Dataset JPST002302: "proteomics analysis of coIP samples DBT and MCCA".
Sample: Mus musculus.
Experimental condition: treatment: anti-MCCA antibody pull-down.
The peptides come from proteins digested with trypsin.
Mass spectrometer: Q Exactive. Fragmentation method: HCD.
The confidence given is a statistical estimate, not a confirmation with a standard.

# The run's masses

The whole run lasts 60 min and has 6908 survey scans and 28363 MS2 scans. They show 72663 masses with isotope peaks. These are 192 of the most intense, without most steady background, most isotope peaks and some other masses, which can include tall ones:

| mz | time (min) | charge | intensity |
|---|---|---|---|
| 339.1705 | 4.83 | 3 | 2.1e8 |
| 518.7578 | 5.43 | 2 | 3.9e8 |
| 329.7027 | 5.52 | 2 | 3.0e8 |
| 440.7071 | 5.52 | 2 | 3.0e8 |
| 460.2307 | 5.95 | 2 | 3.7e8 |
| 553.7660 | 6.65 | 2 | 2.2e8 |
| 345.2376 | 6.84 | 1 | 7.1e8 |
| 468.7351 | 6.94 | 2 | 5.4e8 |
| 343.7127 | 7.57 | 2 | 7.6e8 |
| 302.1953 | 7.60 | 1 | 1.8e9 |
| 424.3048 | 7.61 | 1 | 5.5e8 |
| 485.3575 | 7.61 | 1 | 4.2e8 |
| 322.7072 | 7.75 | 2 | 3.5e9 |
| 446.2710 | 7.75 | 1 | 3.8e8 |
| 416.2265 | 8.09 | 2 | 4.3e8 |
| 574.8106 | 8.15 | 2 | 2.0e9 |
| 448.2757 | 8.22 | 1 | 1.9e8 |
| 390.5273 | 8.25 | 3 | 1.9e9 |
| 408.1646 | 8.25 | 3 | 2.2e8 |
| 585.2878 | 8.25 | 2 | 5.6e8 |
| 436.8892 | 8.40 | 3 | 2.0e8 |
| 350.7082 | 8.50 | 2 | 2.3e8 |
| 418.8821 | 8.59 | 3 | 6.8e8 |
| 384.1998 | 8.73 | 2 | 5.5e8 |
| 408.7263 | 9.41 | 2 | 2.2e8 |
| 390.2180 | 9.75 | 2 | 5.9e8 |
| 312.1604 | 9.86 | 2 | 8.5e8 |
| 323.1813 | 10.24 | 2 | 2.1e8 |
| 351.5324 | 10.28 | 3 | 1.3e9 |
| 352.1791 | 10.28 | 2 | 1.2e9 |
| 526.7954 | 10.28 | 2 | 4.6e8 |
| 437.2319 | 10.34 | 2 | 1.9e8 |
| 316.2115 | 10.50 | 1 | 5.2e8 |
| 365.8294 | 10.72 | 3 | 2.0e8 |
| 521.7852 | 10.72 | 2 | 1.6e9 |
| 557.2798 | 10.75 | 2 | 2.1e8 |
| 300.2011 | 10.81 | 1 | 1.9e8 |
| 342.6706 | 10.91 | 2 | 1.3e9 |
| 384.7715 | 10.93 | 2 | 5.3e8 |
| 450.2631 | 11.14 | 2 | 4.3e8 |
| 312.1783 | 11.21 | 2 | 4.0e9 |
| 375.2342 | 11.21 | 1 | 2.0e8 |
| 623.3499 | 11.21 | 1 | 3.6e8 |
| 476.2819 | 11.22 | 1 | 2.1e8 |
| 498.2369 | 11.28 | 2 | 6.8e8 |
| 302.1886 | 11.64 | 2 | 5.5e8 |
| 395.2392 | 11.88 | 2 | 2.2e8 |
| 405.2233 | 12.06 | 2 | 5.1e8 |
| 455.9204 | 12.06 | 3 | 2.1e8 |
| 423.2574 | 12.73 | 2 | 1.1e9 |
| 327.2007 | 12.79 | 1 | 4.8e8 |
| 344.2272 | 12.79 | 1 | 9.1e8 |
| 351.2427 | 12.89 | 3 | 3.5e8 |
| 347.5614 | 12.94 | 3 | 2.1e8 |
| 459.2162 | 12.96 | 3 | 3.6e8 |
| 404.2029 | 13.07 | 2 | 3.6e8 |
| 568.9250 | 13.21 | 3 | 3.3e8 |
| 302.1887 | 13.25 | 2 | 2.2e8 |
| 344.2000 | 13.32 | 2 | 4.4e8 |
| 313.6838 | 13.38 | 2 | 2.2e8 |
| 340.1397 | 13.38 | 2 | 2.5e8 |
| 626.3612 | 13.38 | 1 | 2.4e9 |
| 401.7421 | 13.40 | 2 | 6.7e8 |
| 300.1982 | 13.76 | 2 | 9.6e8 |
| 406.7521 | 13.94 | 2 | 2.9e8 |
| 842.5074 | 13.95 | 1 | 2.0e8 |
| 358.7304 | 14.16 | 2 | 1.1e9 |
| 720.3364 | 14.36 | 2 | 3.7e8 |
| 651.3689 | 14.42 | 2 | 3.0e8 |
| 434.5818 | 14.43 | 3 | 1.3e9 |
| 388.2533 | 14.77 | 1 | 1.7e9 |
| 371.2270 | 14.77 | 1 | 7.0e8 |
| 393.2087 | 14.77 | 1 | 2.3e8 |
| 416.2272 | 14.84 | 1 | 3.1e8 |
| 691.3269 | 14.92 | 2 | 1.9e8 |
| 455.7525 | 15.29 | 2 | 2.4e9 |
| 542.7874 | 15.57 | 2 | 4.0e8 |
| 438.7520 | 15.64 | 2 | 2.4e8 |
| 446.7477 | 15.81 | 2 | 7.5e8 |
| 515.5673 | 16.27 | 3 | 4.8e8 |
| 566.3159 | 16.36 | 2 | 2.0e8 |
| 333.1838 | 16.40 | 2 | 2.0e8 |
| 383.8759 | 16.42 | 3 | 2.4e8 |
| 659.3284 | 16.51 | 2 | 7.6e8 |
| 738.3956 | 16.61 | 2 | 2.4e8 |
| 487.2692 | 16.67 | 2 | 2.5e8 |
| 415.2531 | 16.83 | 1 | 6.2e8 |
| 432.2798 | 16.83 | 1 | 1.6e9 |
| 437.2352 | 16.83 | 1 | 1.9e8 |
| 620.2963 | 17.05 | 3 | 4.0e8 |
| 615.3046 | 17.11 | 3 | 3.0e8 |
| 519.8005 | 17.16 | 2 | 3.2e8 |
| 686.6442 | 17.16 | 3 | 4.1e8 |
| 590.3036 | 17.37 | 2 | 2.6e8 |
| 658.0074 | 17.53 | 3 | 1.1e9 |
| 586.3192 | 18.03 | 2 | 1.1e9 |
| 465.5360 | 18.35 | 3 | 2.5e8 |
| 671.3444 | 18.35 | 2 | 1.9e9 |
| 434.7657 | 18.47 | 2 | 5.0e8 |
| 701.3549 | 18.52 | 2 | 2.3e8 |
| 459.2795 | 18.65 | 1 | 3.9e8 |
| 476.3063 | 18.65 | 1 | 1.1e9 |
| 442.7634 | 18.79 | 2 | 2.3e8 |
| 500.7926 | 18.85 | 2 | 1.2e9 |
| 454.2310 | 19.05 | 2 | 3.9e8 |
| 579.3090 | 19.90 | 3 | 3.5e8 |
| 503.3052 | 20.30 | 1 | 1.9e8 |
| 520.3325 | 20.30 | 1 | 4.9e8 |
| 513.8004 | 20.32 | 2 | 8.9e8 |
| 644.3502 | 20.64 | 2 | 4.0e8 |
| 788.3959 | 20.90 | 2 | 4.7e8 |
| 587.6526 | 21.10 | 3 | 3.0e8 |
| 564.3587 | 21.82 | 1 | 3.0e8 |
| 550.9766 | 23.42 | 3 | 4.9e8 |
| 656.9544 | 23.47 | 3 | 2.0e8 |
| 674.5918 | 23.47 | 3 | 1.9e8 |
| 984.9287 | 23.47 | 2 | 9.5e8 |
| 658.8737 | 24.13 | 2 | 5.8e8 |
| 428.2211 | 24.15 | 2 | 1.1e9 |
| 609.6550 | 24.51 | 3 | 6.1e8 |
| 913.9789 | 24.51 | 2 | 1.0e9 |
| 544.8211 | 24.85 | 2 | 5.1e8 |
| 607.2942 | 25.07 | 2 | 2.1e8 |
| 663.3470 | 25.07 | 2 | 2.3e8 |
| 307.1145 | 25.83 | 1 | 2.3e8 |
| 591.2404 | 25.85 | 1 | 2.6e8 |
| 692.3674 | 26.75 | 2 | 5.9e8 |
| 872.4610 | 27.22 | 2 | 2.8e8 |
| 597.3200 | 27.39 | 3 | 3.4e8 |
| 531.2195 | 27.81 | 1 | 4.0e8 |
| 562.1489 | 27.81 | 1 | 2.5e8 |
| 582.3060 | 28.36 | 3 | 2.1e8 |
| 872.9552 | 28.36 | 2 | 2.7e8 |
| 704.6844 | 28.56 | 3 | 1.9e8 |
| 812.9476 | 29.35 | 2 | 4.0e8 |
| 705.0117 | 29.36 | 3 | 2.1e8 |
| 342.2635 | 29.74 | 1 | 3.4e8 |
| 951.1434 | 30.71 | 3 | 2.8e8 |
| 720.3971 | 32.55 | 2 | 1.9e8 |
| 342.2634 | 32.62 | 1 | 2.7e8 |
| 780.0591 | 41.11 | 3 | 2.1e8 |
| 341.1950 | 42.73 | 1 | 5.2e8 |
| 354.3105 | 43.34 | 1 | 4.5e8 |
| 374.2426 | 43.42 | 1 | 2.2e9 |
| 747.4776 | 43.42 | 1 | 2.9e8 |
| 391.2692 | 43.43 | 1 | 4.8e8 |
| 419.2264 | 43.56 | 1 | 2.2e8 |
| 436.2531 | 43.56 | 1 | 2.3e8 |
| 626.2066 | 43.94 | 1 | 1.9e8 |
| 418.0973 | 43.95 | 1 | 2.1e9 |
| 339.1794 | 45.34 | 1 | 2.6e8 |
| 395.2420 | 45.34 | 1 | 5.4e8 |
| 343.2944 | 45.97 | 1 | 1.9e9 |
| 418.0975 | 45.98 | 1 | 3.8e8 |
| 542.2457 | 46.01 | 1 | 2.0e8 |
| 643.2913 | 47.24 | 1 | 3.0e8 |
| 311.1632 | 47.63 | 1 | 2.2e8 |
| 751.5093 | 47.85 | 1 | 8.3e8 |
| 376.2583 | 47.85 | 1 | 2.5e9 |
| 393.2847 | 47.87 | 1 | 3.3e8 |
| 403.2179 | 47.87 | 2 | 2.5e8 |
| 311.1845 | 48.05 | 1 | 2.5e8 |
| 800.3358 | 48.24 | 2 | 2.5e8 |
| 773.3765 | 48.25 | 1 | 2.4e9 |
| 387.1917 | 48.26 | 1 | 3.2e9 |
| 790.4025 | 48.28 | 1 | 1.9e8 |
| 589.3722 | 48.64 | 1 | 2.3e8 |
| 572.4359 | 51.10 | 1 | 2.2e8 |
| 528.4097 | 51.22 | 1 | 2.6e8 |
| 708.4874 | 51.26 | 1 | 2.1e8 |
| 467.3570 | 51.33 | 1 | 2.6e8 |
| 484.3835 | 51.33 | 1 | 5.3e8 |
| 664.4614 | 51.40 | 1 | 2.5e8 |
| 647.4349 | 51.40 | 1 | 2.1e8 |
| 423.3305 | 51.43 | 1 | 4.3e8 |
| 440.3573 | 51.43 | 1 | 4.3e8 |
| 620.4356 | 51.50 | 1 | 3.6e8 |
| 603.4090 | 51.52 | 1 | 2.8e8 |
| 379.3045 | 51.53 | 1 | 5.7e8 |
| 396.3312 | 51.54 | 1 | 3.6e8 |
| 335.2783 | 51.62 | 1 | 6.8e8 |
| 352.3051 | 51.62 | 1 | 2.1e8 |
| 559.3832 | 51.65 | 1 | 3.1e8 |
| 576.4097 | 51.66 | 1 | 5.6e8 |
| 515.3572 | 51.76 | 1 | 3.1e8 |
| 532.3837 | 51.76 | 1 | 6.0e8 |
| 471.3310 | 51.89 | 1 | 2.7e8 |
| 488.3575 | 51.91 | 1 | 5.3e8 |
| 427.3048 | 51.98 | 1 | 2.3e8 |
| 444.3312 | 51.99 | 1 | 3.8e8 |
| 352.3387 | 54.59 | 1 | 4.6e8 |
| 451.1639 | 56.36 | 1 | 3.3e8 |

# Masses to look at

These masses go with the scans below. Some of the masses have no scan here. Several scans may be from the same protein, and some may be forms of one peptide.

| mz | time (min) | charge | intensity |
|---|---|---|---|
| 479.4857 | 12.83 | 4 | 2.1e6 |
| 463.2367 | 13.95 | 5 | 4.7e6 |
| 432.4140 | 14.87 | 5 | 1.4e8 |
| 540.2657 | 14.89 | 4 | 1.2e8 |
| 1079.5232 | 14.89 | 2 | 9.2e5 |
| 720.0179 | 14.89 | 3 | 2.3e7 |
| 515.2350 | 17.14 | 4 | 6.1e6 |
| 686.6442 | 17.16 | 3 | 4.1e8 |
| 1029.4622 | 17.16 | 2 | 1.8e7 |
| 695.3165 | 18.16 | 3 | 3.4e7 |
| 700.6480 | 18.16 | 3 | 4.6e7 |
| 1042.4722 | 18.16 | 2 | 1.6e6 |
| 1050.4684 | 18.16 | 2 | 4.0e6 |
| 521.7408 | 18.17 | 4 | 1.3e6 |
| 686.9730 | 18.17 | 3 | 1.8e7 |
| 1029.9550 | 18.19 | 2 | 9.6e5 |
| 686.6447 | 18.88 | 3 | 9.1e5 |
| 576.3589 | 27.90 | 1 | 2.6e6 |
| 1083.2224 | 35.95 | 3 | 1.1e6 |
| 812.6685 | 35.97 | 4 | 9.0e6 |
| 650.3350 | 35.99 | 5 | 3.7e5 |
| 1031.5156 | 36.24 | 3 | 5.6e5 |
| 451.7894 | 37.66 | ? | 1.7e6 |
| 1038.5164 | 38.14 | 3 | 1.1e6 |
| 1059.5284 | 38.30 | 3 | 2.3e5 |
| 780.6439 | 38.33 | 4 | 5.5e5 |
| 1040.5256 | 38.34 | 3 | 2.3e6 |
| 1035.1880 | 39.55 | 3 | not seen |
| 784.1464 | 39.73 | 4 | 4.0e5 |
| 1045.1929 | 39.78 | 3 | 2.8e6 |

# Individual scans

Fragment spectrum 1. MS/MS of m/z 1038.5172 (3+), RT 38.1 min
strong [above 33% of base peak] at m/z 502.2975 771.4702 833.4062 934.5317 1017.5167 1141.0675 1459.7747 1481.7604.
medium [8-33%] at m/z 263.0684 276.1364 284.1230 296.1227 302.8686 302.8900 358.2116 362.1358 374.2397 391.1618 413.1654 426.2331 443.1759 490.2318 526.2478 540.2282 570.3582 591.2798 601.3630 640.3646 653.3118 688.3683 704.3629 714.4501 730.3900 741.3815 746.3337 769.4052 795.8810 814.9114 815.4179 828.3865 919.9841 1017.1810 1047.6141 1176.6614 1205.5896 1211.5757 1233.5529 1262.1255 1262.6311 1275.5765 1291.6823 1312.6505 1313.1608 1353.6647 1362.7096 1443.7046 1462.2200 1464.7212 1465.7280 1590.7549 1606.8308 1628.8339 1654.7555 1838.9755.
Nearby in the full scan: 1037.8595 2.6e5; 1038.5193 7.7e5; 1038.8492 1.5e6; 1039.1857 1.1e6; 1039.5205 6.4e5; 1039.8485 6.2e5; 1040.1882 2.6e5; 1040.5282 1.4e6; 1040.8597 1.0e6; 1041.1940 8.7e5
Putative peptide: unidentified

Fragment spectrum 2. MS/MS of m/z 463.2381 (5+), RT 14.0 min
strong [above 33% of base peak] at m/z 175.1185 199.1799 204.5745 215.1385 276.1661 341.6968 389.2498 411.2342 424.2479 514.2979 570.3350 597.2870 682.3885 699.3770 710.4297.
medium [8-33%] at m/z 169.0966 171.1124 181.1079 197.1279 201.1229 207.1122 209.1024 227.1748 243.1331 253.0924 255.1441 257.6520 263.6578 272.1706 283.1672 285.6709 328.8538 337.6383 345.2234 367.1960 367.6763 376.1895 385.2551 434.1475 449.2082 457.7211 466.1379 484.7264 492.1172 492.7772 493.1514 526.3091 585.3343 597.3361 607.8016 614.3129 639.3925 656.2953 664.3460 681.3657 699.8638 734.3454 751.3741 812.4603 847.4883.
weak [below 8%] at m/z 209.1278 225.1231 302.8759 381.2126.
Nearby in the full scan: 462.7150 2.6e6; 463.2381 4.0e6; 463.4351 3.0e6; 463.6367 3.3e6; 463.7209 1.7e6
Putative peptide: [Delta:H(2)C(2)]-KSGVTDHYALDDHHALHLTR
ID confidence: strong, 85%
Peak identities: 175.1185 = y1, 225.1231 = b2-17, 255.1441 = y4-17(2+), 263.6578 = y4(2+), 276.1661 = y2, 283.1672 = y7(3+), 328.8538 = y8(3+), 367.1960 = y9(3+), 367.6763 = b7-17(2+), 376.1895 = b7(2+), 381.2126 = b4-17, 389.2498 = y3, 424.2479 = y7(2+), 449.2082 = b8-17(2+), 457.7211 = b8(2+), 484.7264 = b9-17(2+), 492.7772 = y8(2+), 526.3091 = y4, 597.2870 = b6-17, 607.8016 = y10(2+), 614.3129 = b6, 639.3925 = y5, 656.2953 = b12-17(2+), 664.3460 = y11(2+), 699.8638 = y12(2+), 710.4297 = y6, 734.3454 = b7-17, 751.3741 = b7, 847.4883 = y7

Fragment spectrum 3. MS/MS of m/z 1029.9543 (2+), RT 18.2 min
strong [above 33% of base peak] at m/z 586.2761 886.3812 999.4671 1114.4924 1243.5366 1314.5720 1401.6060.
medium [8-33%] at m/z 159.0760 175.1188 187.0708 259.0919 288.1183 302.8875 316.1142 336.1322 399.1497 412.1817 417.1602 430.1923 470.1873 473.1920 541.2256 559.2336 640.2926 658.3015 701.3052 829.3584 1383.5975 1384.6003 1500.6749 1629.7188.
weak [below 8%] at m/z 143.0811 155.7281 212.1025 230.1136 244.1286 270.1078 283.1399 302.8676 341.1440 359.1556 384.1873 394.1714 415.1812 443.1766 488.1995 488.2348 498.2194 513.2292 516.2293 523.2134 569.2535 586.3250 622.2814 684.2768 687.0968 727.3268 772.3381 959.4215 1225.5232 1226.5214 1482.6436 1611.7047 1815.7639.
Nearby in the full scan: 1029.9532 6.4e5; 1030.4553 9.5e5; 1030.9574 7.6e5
Putative peptide: AATGEEVSAEDLGGADLHC[Carbamidomethyl]R[Deamidated]
ID confidence: strong, 85%
Peak identities: 143.0811 = b2, 159.0760 = y1-17, 187.0708 = internal-GE, 212.1025 = internal-ATG-18, 230.1136 = internal-ATG, 244.1286 = b3, 259.0919 = internal-EE, 270.1078 = internal-TGE-18, 283.1399 = b4-18, 288.1183 = internal-TGE, 316.1142 = internal-GEE, 336.1322 = y2, 359.1556 = internal-ATGE, 412.1817 = b5-18, 415.1812 = internal-GEEV, 417.1602 = internal-TGEE, 430.1923 = b5, 473.1920 = y3, 541.2256 = b6-18, 559.2336 = b6, 569.2535 = y4-17, 586.2761 = y4, 640.2926 = b7-18, 658.3015 = b7, 684.2768 = y5-17, 701.3052 = y5, 727.3268 = b8-18, 772.3381 = y6, 829.3584 = y7, 886.3812 = y8, 999.4671 = y9, 1114.4924 = y10, 1225.5232 = y11-18, 1226.5214 = y11-18 13C, 1243.5366 = y11, 1314.5720 = y12, 1383.5975 = y13-18, 1384.6003 = y13-18 13C, 1401.6060 = y13, 1500.6749 = y14, 1611.7047 = y15-18, 1629.7188 = y15, 1815.7639 = y17

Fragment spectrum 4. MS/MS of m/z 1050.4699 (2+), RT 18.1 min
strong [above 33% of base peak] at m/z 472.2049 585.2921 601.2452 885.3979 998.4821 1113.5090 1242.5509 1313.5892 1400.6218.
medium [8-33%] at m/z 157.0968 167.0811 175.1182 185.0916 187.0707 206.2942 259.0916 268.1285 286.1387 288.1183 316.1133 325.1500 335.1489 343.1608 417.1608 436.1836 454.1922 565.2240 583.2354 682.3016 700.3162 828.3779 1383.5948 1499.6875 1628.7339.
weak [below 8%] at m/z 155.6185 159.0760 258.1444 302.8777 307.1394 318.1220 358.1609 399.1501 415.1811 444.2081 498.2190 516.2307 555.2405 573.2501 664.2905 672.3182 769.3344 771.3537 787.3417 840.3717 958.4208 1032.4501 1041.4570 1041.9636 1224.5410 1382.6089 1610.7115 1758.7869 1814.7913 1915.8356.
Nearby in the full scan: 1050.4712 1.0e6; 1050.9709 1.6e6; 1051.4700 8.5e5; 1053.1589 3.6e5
Putative peptide: [Acetyl]-AATGEEVSAEDLGGADLHC[Carbamidomethyl]R
ID confidence: strong, 85%
Peak identities: 157.0968 = a2, 159.0760 = internal-TG, 167.0811 = b2-18, 175.1182 = y1, 185.0916 = b2, 187.0707 = internal-GE, 258.1444 = a3, 259.0916 = internal-EE, 268.1285 = b3-18, 286.1387 = b3, 288.1183 = internal-TGE, 316.1133 = internal-GEE, 318.1220 = y2-17, 325.1500 = b4-18, 335.1489 = y2, 343.1608 = b4, 358.1609 = internal-EEV, 415.1811 = internal-GEEV, 417.1608 = internal-TGEE, 444.2081 = a5, 454.1922 = b5-18, 472.2049 = b5, 573.2501 = a6, 583.2354 = b6-18, 585.2921 = y4, 601.2452 = b6, 672.3182 = a7, 682.3016 = b7-18, 700.3162 = b7, 769.3344 = b8-18, 771.3537 = y6, 787.3417 = b8, 828.3779 = y7, 840.3717 = b9-18, 885.3979 = y8, 958.4208 = y18(2+), 998.4821 = y9, 1041.4570 = parent-18(2+), 1041.9636 = parent-17(2+), 1113.5090 = y10, 1224.5410 = y11-18, 1242.5509 = y11, 1313.5892 = y12, 1382.6089 = b15-18, 1383.5948 = y13-17, 1400.6218 = b15, 1499.6875 = y14, 1610.7115 = b17-18, 1628.7339 = b17, 1814.7913 = y17, 1915.8356 = y18

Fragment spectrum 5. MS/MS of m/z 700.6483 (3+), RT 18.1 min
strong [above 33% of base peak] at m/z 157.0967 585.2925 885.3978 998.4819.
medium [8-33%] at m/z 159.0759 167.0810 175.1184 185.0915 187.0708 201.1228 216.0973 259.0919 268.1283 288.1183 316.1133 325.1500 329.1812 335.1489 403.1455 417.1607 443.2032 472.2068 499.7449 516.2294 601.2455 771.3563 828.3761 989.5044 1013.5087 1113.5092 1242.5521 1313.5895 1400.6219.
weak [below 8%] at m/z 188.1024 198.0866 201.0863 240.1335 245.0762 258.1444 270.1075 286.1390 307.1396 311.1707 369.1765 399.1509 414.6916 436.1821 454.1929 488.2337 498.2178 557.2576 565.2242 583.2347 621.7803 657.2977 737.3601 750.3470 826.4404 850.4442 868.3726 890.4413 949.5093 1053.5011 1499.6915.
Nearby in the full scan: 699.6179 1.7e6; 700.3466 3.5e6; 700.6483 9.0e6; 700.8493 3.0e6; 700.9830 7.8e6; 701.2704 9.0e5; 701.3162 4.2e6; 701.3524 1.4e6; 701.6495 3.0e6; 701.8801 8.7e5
Same neutral mass as scan 4, in a different charge state and at about the same time. Recurring here: that scan's y6, y7, y8, y9, y10, y11, y12 and y14.
Putative peptide: [Acetyl]-AATGEEVSAEDLGGADLHC[Carbamidomethyl]R
ID confidence: strong, 85%
Peak identities: 157.0967 = a2, 159.0759 = internal-TG, 167.0810 = b2-18, 175.1184 = y1, 185.0915 = b2, 187.0708 = internal-GE, 201.0863 = internal-AE, 245.0762 = internal-ED, 258.1444 = a3, 259.0919 = internal-EE, 268.1283 = b3-18, 270.1075 = internal-TGE-18, 286.1390 = b3, 288.1183 = internal-TGE, 316.1133 = internal-GEE, 325.1500 = b4-18, 335.1489 = y2, 403.1455 = internal-SAED, 414.6916 = y7(2+), 417.1607 = internal-TGEE, 443.2032 = y8(2+), 454.1929 = b5-18, 472.2068 = b5, 499.7449 = y9(2+), 557.2576 = y10(2+), 583.2347 = b6-18, 585.2925 = y4, 601.2455 = b6, 621.7803 = y11(2+), 657.2977 = y12(2+), 750.3470 = y14(2+), 771.3563 = y6, 828.3761 = y7, 868.3726 = y8-17, 885.3978 = y8, 998.4819 = y9, 1113.5092 = y10, 1242.5521 = y11, 1313.5895 = y12, 1400.6219 = b15, 1499.6915 = y14

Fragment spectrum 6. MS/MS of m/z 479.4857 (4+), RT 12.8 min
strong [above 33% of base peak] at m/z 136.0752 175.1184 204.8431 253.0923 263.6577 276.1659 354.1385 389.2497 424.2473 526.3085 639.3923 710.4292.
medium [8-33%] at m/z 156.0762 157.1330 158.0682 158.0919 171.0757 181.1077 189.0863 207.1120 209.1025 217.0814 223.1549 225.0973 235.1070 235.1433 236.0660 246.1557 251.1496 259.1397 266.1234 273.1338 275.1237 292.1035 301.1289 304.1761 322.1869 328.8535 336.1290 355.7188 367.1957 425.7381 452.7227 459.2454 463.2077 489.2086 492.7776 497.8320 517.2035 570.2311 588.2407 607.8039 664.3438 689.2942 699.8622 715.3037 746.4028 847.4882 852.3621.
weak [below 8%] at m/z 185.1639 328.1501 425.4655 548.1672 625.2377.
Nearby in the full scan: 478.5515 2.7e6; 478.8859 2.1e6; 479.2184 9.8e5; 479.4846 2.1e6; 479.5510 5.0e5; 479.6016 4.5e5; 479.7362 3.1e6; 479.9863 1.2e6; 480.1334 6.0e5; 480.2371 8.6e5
Compared with scan 2, the neutral mass is about 397.24 Da lighter. Shared peaks include that scan's y7, y7(2+), y8(2+), y8(3+), y9(3+), y10(2+), y11(2+) and y12(2+). Moved by the same mass: scan 2's b7 to 354.1385 (b3 here).
Putative peptide: TDHYALDDHHALHLTR
ID confidence: very strong, 99%
Peak identities: 136.0752 = immonium Y, 158.0919 = y1-17, 175.1184 = y1, 181.1077 = internal-HA-28, 189.0863 = a2, 207.1120 = internal-YA-28, 209.1025 = internal-HA, 217.0814 = b2, 223.1549 = internal-LH-28, 225.0973 = internal-DH-28, 235.1070 = internal-YA, 251.1496 = internal-LH, 253.0923 = internal-DH, 259.1397 = y2-17, 263.6577 = y4(2+), 273.1338 = internal-HY-28, 275.1237 = internal-HH, 276.1659 = y2, 301.1289 = internal-HY, 322.1869 = internal-HAL, 328.8535 = y8(3+), 336.1290 = b3-18, 354.1385 = b3, 355.7188 = y6(2+), 367.1957 = y9(3+), 389.2497 = y3, 424.2473 = y7(2+), 425.4655 = y14(4+), 459.2454 = internal-HHAL, 489.2086 = a4, 492.7776 = y8(2+), 517.2035 = b4, 526.3085 = y4, 570.2311 = b5-18, 588.2407 = b5, 607.8039 = y10(2+), 639.3923 = y5, 664.3438 = y11(2+), 699.8622 = y12(2+), 710.4292 = y6, 847.4882 = y7

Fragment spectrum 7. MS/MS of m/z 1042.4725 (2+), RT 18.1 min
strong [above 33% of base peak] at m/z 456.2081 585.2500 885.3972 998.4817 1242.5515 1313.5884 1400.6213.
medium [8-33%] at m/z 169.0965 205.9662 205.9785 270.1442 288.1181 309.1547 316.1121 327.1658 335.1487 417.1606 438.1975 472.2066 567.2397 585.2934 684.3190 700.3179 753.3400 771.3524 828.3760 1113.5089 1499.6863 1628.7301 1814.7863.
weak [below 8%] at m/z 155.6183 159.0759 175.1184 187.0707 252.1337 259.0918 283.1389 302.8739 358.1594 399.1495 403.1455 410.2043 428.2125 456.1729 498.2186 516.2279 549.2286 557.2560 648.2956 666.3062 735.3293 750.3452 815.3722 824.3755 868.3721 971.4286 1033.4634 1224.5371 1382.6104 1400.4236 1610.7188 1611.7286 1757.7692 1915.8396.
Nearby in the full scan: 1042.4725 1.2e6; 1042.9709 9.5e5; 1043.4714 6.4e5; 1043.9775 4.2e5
Relative to scan 5, this peptide measures about 15.99 Da lighter. Shared peaks include scan 5's y7, y8, y9, y10, y10(2+), y11, y14 and y14(2+). Moved by the same mass: scan 5's b2 to 169.0965, b3 to 270.1442, b5 to 456.2081, b6 to 585.2500.
Putative peptide: [Delta:H(2)C(2)]-AATGEEVSAEDLGGADLHC[Carbamidomethyl]R
ID confidence: strong, 90%
Peak identities: 159.0759 = internal-TG, 169.0965 = b2, 175.1184 = y1, 187.0707 = internal-GE, 252.1337 = b3-18, 259.0918 = internal-EE, 270.1442 = b3, 288.1181 = internal-TGE, 309.1547 = b4-18, 316.1121 = internal-GEE, 327.1658 = b4, 335.1487 = y2, 358.1594 = internal-EEV, 403.1455 = internal-SAED, 417.1606 = internal-TGEE, 428.2125 = a5, 438.1975 = b5-18, 456.2081 = b5, 472.2066 = y3, 557.2560 = y10(2+), 567.2397 = b6-18, 585.2500 = b6, 585.2934 = y4, 648.2956 = y12-18(2+), 666.3062 = b7-18, 684.3190 = b7, 700.3179 = y5, 750.3452 = y14(2+), 753.3400 = b8-18, 771.3524 = b8, 824.3755 = b9-18, 828.3760 = y7, 868.3721 = y8-17, 885.3972 = y8, 971.4286 = b10, 998.4817 = y9, 1033.4634 = parent-18(2+), 1113.5089 = y10, 1224.5371 = y11-18, 1242.5515 = y11, 1313.5884 = b14, 1382.6104 = y13-18, 1400.6213 = y13, 1499.6863 = y14, 1610.7188 = y15-18, 1611.7286 = y15-18 13C, 1628.7301 = y15, 1757.7692 = y16, 1814.7863 = y17, 1915.8396 = y18

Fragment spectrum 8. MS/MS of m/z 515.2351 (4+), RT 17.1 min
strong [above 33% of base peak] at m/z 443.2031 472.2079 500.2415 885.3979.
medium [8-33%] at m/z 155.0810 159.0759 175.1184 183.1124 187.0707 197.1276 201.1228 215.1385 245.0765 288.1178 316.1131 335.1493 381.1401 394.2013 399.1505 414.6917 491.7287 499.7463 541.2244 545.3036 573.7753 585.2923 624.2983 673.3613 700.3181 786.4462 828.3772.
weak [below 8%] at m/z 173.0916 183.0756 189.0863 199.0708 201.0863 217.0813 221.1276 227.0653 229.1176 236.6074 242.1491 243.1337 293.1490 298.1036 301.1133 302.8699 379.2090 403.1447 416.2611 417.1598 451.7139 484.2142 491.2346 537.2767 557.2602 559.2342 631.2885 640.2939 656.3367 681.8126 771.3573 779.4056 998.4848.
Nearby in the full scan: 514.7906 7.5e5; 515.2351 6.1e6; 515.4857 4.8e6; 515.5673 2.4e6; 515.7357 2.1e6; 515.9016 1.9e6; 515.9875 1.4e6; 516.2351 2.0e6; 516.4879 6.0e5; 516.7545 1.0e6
Relative to scan 3, the neutral mass is about 0.98 Da lighter. Recurring here: that scan's b6. Shifted by that mass: scan 3's y2 to 335.1493, y3 to 472.2079, y4 to 585.2923, y5 to 700.3181, y6 to 771.3573.
Putative peptide: AATGEEVSAEDLGGADLHC[Carbamidomethyl]R
ID confidence: very strong, 99%
Peak identities: 175.1184 = y1, 236.6074 = y3(2+), 288.1178 = internal-TGE, 293.1490 = y4(2+), 298.1036 = internal-GEE-18, 301.1133 = internal-GGAD, 316.1131 = internal-GEE, 335.1493 = y2, 403.1447 = internal-SAED, 414.6917 = y7(2+), 417.1598 = internal-TGEE, 443.2031 = y8(2+), 472.2079 = y3, 491.2346 = y9-17(2+), 499.7463 = y9(2+), 541.2244 = b6-18, 557.2602 = y10(2+), 559.2342 = b6, 585.2923 = y4, 640.2939 = b7-18, 700.3181 = y5, 771.3573 = y6, 828.3772 = y7, 885.3979 = y8, 998.4848 = y9

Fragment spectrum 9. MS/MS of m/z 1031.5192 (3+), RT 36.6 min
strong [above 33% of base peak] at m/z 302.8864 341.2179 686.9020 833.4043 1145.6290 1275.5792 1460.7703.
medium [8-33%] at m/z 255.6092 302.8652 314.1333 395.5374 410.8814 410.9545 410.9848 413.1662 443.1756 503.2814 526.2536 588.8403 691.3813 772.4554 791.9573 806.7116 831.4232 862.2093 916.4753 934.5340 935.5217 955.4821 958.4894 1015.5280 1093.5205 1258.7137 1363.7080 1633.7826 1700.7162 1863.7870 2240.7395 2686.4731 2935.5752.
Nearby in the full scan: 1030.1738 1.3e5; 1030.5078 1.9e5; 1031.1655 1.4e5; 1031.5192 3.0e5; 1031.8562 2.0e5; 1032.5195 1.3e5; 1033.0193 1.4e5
Putative peptide: KM[Oxidation]DVTIEPSEEPLFPADELYGIVGAN[Deamidated]LK
ID confidence: moderate, 75%
Peak identities: 314.1333 = internal-EPS, 341.2179 = internal-IVGA, 413.1662 = internal-PADE, 443.1756 = internal-EPSE, 503.2814 = y5, 526.2536 = internal-PADEL, 772.4554 = y8, 833.4043 = b7, 935.5217 = y9, 1275.5792 = b11, 1363.7080 = y13, 1460.7703 = y14

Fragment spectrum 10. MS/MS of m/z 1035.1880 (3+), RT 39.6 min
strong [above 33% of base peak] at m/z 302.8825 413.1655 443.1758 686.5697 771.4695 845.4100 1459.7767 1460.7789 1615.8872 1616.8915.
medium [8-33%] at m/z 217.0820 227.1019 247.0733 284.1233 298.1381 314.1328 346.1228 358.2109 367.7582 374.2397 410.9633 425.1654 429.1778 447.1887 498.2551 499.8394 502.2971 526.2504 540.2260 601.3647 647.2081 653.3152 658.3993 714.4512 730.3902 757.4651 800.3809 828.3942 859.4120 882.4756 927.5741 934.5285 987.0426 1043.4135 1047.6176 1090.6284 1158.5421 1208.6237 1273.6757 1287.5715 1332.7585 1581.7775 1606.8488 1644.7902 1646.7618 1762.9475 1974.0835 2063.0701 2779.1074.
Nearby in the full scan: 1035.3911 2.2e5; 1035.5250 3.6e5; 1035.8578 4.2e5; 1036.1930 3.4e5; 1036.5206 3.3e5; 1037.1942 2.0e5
Putative peptide: K[Formyl]MDVTIEPSEEPLFPADELYGIVGANLK
ID confidence: very weak, 20%
Lower-ranked matches: [Formyl]-KMDVTIEPSEEPLFPADELYGIVGANLK (very weak, 15%)
Too few site-determining ions to place the modification firmly.
Peak identities (top candidate): 284.1233 = internal-PAD, 314.1328 = internal-EPS, 346.1228 = internal-SEE, 358.2109 = internal-PLF, 374.2397 = y3, 413.1655 = internal-PADE, 443.1758 = internal-EPSE, 447.1887 = internal-MDVT, 502.2971 = y5, 526.2504 = internal-PADEL, 540.2260 = internal-PSEEP, 601.3647 = y6, 653.3152 = internal-PSEEPL, 714.4512 = y7, 730.3902 = y14(2+), 771.4695 = y8, 845.4100 = b7, 934.5285 = y9, 1047.6176 = y10, 1158.5421 = b10, 1273.6757 = y12-18, 1287.5715 = b11, 1459.7767 = y14, 1460.7789 = y14 13C, 1606.8488 = y15, 1644.7902 = b14

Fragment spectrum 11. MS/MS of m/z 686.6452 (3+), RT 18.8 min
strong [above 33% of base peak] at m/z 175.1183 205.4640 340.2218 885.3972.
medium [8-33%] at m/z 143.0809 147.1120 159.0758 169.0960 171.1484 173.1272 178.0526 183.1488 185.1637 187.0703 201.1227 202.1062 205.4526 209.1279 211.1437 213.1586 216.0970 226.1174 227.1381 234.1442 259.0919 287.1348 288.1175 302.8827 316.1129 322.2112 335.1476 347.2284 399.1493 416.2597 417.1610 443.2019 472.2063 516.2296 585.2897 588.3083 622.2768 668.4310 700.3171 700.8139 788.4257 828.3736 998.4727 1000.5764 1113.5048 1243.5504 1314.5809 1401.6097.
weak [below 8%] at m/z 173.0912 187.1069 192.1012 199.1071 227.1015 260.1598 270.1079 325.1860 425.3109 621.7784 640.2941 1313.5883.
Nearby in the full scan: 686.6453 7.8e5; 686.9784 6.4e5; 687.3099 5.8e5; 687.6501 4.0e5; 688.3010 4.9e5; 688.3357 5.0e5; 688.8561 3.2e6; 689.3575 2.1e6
Same neutral mass as scan 8, in a different charge state, but 2 min later. The peaks in common include scan 8's y2, y3, y4, y5, y7, y8, y8(2+) and y9.
Putative peptide: AATGEEVSAEDLGGADLHC[Carbamidomethyl]R
ID confidence: very strong, 99%
Peak identities: 143.0809 = b2, 175.1183 = y1, 226.1174 = b3-18, 270.1079 = internal-TGE-18, 288.1175 = internal-TGE, 316.1129 = internal-GEE, 335.1476 = y2, 417.1610 = internal-TGEE, 443.2019 = y8(2+), 472.2063 = y3, 585.2897 = y4, 621.7784 = y11(2+), 622.2768 = y11(2+) 13C, 640.2941 = b7-18, 700.3171 = y5, 700.8139 = y13(2+), 828.3736 = y7, 885.3972 = y8, 998.4727 = y9, 1113.5048 = y10, 1313.5883 = y12, 1314.5809 = y12 13C

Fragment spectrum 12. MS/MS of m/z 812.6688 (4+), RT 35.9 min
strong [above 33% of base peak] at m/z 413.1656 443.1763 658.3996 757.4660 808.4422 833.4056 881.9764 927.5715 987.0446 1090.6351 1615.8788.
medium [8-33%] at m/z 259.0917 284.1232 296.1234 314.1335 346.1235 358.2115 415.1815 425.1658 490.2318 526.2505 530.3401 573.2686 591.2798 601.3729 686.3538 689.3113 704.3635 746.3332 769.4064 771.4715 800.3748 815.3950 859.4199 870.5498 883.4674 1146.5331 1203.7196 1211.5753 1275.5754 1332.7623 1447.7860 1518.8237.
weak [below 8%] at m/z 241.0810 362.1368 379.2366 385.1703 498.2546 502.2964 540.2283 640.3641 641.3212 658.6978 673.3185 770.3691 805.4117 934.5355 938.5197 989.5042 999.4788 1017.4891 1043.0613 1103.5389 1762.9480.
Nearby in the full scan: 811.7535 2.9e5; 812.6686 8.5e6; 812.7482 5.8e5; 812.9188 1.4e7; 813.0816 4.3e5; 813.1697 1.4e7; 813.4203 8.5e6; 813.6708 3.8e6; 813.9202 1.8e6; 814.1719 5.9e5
Putative peptide: KM[Oxidation]DVTIEPSEEPLFPADELYGIVGANLKR
ID confidence: very strong, 99%
Peak identities: 241.0810 = internal-EE-18, 259.0917 = internal-EE, 284.1232 = internal-PAD, 296.1234 = internal-EPS-18, 314.1335 = internal-EPS, 346.1235 = internal-SEE, 358.2115 = internal-PLF, 362.1368 = internal-M[Oxidation]DV, 379.2366 = y7(2+), 413.1656 = internal-PADE, 443.1763 = internal-EPSE, 490.2318 = b4, 526.2505 = internal-PADEL, 530.3401 = y4, 540.2283 = internal-PSEEP, 573.2686 = b5-18, 591.2798 = b5, 601.3729 = y5, 640.3641 = b6-64, 658.3996 = y6, 686.3538 = b6-18, 689.3113 = internal-PADELY, 704.3635 = b6, 757.4660 = y7, 769.4064 = b7-64, 805.4117 = a7, 808.4422 = y15(2+), 815.3950 = b7-18, 833.4056 = b7, 870.5498 = y8, 881.9764 = y16(2+), 927.5715 = y9, 938.5197 = y17(2+), 987.0446 = y18(2+), 999.4788 = b9-18, 1017.4891 = b9, 1043.0613 = y19-17(2+), 1090.6351 = y10, 1146.5331 = b10, 1203.7196 = y11, 1211.5753 = b11-64, 1275.5754 = b11, 1332.7623 = y12, 1447.7860 = y13, 1518.8237 = y14, 1615.8788 = y15, 1762.9480 = y16

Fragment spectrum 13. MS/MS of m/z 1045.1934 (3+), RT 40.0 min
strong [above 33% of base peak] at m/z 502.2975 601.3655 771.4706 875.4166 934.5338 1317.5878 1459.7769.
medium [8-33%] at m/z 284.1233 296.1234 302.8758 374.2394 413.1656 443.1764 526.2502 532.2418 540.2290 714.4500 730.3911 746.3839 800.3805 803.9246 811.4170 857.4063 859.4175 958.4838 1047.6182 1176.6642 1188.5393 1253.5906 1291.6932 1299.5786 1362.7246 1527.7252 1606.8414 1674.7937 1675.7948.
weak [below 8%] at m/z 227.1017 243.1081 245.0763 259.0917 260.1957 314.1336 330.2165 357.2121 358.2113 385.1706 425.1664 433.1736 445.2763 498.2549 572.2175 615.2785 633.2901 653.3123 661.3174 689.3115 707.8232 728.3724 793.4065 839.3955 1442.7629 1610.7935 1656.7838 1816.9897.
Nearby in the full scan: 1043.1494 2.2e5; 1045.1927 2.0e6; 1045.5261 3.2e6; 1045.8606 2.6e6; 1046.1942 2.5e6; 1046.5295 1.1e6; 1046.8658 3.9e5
Putative peptide: [Acetyl]-KM[Oxidation]DVTIEPSEEPLFPADELYGIVGANLK
ID confidence: strong, 85%
Peak identities: 227.1017 = internal-EP, 243.1081 = internal-GAN, 245.0763 = internal-DE, 259.0917 = internal-EE, 260.1957 = y2, 284.1233 = internal-PAD, 296.1234 = internal-EPS-18, 314.1336 = internal-EPS, 357.2121 = y3-17, 358.2113 = internal-PLF, 374.2394 = y3, 413.1656 = internal-PADE, 433.1736 = b3, 443.1764 = internal-EPSE, 445.2763 = y4, 502.2975 = y5, 526.2502 = internal-PADEL, 532.2418 = b4, 540.2290 = internal-PSEEP, 601.3655 = y6, 615.2785 = b5-18, 633.2901 = b5, 653.3123 = internal-PSEEPL, 689.3115 = internal-PADELY, 707.8232 = b12(2+), 714.4500 = y7, 730.3911 = y14(2+), 771.4706 = y8, 803.9246 = y15(2+), 811.4170 = b7-64, 857.4063 = b7-18, 875.4166 = b7, 934.5338 = y9, 1047.6182 = y10, 1176.6642 = y11, 1188.5393 = b10, 1253.5906 = b11-64, 1291.6932 = y12, 1299.5786 = b11-18, 1317.5878 = b11, 1362.7246 = y13, 1442.7629 = y14-17, 1459.7769 = y14, 1527.7252 = b13, 1606.8414 = y15, 1610.7935 = b14-64, 1656.7838 = b14-18, 1674.7937 = b14, 1675.7948 = b14 13C, 1816.9897 = y17

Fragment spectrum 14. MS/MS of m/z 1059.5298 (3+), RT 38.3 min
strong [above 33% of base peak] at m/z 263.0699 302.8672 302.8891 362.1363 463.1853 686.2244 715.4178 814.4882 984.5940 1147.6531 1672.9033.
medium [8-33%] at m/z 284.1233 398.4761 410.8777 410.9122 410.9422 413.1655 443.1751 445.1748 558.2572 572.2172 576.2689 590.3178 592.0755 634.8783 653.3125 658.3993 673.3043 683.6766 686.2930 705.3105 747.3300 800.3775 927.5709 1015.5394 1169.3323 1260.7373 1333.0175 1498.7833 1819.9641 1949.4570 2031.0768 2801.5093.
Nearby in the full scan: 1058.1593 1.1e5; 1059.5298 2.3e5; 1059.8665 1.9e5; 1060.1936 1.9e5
Putative peptide: M[Oxidation]DVTIEPSEEPLFPADELYGIVGANLK[Carbamidomethyl]R
ID confidence: moderate, 70%
Peak identities: 263.0699 = b2, 284.1233 = internal-PAD, 362.1363 = b3, 413.1655 = internal-PADE, 443.1751 = internal-EPSE, 445.1748 = b4-18, 463.1853 = b4, 558.2572 = b5-18, 576.2689 = b5, 653.3125 = internal-PSEEPL, 658.3993 = y5, 705.3105 = b6, 715.4178 = y6, 814.4882 = y7, 927.5709 = y8, 984.5940 = y9, 1147.6531 = y10, 1260.7373 = y11, 1672.9033 = y15, 1819.9641 = y16

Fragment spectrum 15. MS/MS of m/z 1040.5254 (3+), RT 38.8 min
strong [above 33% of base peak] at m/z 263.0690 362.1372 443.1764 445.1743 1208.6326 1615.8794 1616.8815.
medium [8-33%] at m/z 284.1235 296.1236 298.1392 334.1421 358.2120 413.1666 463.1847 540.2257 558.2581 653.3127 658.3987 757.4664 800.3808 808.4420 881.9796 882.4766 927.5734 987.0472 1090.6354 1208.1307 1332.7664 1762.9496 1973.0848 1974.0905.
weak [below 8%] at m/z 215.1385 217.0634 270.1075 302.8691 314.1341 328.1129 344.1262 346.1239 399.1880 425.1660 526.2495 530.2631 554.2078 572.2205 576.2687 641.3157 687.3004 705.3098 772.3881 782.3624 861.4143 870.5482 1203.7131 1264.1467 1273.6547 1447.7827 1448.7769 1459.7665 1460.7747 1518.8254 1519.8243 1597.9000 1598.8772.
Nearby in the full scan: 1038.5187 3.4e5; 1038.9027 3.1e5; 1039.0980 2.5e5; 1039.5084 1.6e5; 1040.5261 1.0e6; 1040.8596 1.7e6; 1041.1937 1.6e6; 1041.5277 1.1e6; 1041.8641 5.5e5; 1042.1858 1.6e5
Against scan 12, this peptide measures about 128.09 Da lighter. Recurring here: scan 12's y12, y13, y14, y15, y15(2+), y16, y16(2+) and y18(2+). Moved by the same mass: that scan's b4 to 362.1372 (b3 here), b5 to 463.1847 (b4 here), b6 to 576.2687 (b5 here), b7 to 705.3098 (b6 here).
Putative peptide: M[Oxidation]DVTIEPSEEPLFPADELYGIVGANLKR
ID confidence: very strong, 99%
Peak identities: 215.1385 = internal-TI, 263.0690 = b2, 284.1235 = internal-PAD, 296.1236 = internal-EPS-18, 298.1392 = b3-64, 314.1341 = internal-EPS, 328.1129 = internal-SEE-18, 334.1421 = a3, 344.1262 = b3-18, 346.1239 = internal-SEE, 358.2120 = internal-PLF, 362.1372 = b3, 399.1880 = b4-64, 413.1666 = internal-PADE, 443.1764 = internal-EPSE, 445.1743 = b4-18, 463.1847 = b4, 526.2495 = internal-PADEL, 540.2257 = internal-PSEEP, 558.2581 = b5-18, 576.2687 = b5, 641.3157 = b6-64, 653.3127 = internal-PSEEPL, 658.3987 = y6, 687.3004 = b6-18, 705.3098 = b6, 757.4664 = y7, 808.4420 = y15(2+), 870.5482 = y8, 881.9796 = y16(2+), 882.4766 = y16(2+) 13C, 927.5734 = y9, 987.0472 = y18(2+), 1090.6354 = y10, 1203.7131 = y11, 1208.1307 = y22(2+), 1208.6326 = y22(2+) 13C, 1264.1467 = y23-17(2+), 1332.7664 = y12, 1447.7827 = y13, 1448.7769 = y13 13C, 1518.8254 = y14, 1519.8243 = y14 13C, 1615.8794 = y15, 1616.8815 = y15 13C, 1762.9496 = y16, 1973.0848 = y18, 1974.0905 = y18 13C

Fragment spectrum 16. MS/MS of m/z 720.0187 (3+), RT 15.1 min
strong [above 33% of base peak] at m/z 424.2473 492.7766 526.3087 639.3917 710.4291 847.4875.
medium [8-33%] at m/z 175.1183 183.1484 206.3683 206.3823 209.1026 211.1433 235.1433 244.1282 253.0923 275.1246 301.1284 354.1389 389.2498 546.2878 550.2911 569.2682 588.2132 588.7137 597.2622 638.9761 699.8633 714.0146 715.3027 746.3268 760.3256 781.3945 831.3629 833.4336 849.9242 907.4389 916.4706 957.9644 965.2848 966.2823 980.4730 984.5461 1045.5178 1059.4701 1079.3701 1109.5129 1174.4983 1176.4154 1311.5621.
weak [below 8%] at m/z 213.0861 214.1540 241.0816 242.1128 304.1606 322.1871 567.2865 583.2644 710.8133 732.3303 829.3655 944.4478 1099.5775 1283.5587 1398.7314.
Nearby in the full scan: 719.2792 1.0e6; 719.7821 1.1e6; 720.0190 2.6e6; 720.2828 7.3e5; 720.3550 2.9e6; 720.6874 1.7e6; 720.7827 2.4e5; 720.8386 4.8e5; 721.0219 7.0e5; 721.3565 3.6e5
Against scan 6, this peptide measures about 243.12 Da heavier. The peaks in common include scan 6's y3, y4, y5, y6, y7, y7(2+), y8(2+) and y12(2+). Shifted by that mass: scan 6's b3 to 597.2622 (b6 here), b4 to 760.3256 (b7 here), b5 to 831.3629 (b8 here).
Putative peptide: SGVTDHYALDDHHALHLTR
ID confidence: very strong, 99%
Peak identities: 175.1183 = y1, 209.1026 = internal-HA, 244.1282 = b3, 253.0923 = internal-DH, 275.1246 = internal-HH, 301.1284 = internal-HY, 322.1871 = internal-HAL, 354.1389 = internal-TDH, 389.2498 = y3, 424.2473 = y7(2+), 492.7766 = y8(2+), 526.3087 = y4, 550.2911 = y9(2+), 569.2682 = a6, 597.2622 = b6, 638.9761 = y16(3+), 639.3917 = y5, 699.8633 = y12(2+), 710.4291 = y6, 714.0146 = parent-18(3+), 732.3303 = a7, 760.3256 = b7, 781.3945 = y13(2+), 831.3629 = b8, 847.4875 = y7, 849.9242 = y14(2+), 907.4389 = y15(2+), 944.4478 = b9, 957.9644 = y16(2+), 984.5461 = y8, 1059.4701 = b10, 1099.5775 = y9, 1174.4983 = b11, 1283.5587 = a12, 1311.5621 = b12, 1398.7314 = y12

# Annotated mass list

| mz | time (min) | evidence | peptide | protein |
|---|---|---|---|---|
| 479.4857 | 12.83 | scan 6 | TDHYALDDHHALHLTR | Mccc2 |
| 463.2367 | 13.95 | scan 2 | [Delta:H(2)C(2)]-KSGVTDHYALDDHHALHLTR | Mccc2 |
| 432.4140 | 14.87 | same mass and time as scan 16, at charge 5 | SGVTDHYALDDHHALHLTR | Mccc2 |
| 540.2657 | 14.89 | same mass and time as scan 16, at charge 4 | SGVTDHYALDDHHALHLTR | Mccc2 |
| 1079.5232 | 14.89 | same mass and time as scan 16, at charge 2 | SGVTDHYALDDHHALHLTR | Mccc2 |
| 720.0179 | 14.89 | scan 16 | SGVTDHYALDDHHALHLTR | Mccc2 |
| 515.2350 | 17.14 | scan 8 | AATGEEVSAEDLGGADLHC[Carbamidomethyl]R | Mccc2 |
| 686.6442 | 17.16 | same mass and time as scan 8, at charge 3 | AATGEEVSAEDLGGADLHC[Carbamidomethyl]R | Mccc2 |
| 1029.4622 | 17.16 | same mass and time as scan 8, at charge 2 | AATGEEVSAEDLGGADLHC[Carbamidomethyl]R | Mccc2 |
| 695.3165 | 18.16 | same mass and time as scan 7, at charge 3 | [Delta:H(2)C(2)]-AATGEEVSAEDLGGADLHC[Carbamidomethyl]R | Mccc2 |
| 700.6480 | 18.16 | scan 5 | [Acetyl]-AATGEEVSAEDLGGADLHC[Carbamidomethyl]R | Mccc2 |
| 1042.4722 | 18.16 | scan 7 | [Delta:H(2)C(2)]-AATGEEVSAEDLGGADLHC[Carbamidomethyl]R | Mccc2 |
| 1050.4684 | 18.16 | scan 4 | [Acetyl]-AATGEEVSAEDLGGADLHC[Carbamidomethyl]R | Mccc2 |
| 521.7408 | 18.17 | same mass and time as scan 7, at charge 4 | [Delta:H(2)C(2)]-AATGEEVSAEDLGGADLHC[Carbamidomethyl]R | Mccc2 |
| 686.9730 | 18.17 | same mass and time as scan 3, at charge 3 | AATGEEVSAEDLGGADLHC[Carbamidomethyl]R[Deamidated] | Mccc2 |
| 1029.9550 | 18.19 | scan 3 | AATGEEVSAEDLGGADLHC[Carbamidomethyl]R[Deamidated] | Mccc2 |
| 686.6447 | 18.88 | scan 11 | AATGEEVSAEDLGGADLHC[Carbamidomethyl]R | Mccc2 |
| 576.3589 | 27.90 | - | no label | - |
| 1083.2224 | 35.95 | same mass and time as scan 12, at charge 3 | KM[Oxidation]DVTIEPSEEPLFPADELYGIVGANLKR | Mccc2 |
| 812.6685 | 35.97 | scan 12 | KM[Oxidation]DVTIEPSEEPLFPADELYGIVGANLKR | Mccc2 |
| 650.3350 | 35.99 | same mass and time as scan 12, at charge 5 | KM[Oxidation]DVTIEPSEEPLFPADELYGIVGANLKR | Mccc2 |
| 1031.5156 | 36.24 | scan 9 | KM[Oxidation]DVTIEPSEEPLFPADELYGIVGAN[Deamidated]LK (uncertain) | Mccc2, if the peptide is right |
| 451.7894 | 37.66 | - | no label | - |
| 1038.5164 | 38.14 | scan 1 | no label | - |
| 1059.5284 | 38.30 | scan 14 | M[Oxidation]DVTIEPSEEPLFPADELYGIVGANLK[Carbamidomethyl]R (uncertain) | Mccc2, if the peptide is right |
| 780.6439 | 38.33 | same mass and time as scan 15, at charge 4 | M[Oxidation]DVTIEPSEEPLFPADELYGIVGANLKR | Mccc2 |
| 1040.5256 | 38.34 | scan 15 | M[Oxidation]DVTIEPSEEPLFPADELYGIVGANLKR | Mccc2 |
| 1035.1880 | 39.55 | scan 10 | K[Formyl]MDVTIEPSEEPLFPADELYGIVGANLK (only a guess) | Mccc2, if the peptide is right |
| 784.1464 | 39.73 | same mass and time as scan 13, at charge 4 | [Acetyl]-KM[Oxidation]DVTIEPSEEPLFPADELYGIVGANLK | Mccc2 |
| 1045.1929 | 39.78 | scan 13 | [Acetyl]-KM[Oxidation]DVTIEPSEEPLFPADELYGIVGANLK | Mccc2 |

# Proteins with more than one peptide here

- Scans 2, 3, 4, 5, 6, 7, 8, 11, 12, 13, 15 and 16: 7 peptides of Methylcrotonoyl-CoA carboxylase beta chain, mitochondrial (Mccc2, Q3ULD5). These scans cover residues 249-288 and 299-327 of its 563 residues. Scans 9, 10 and 14 may belong here too.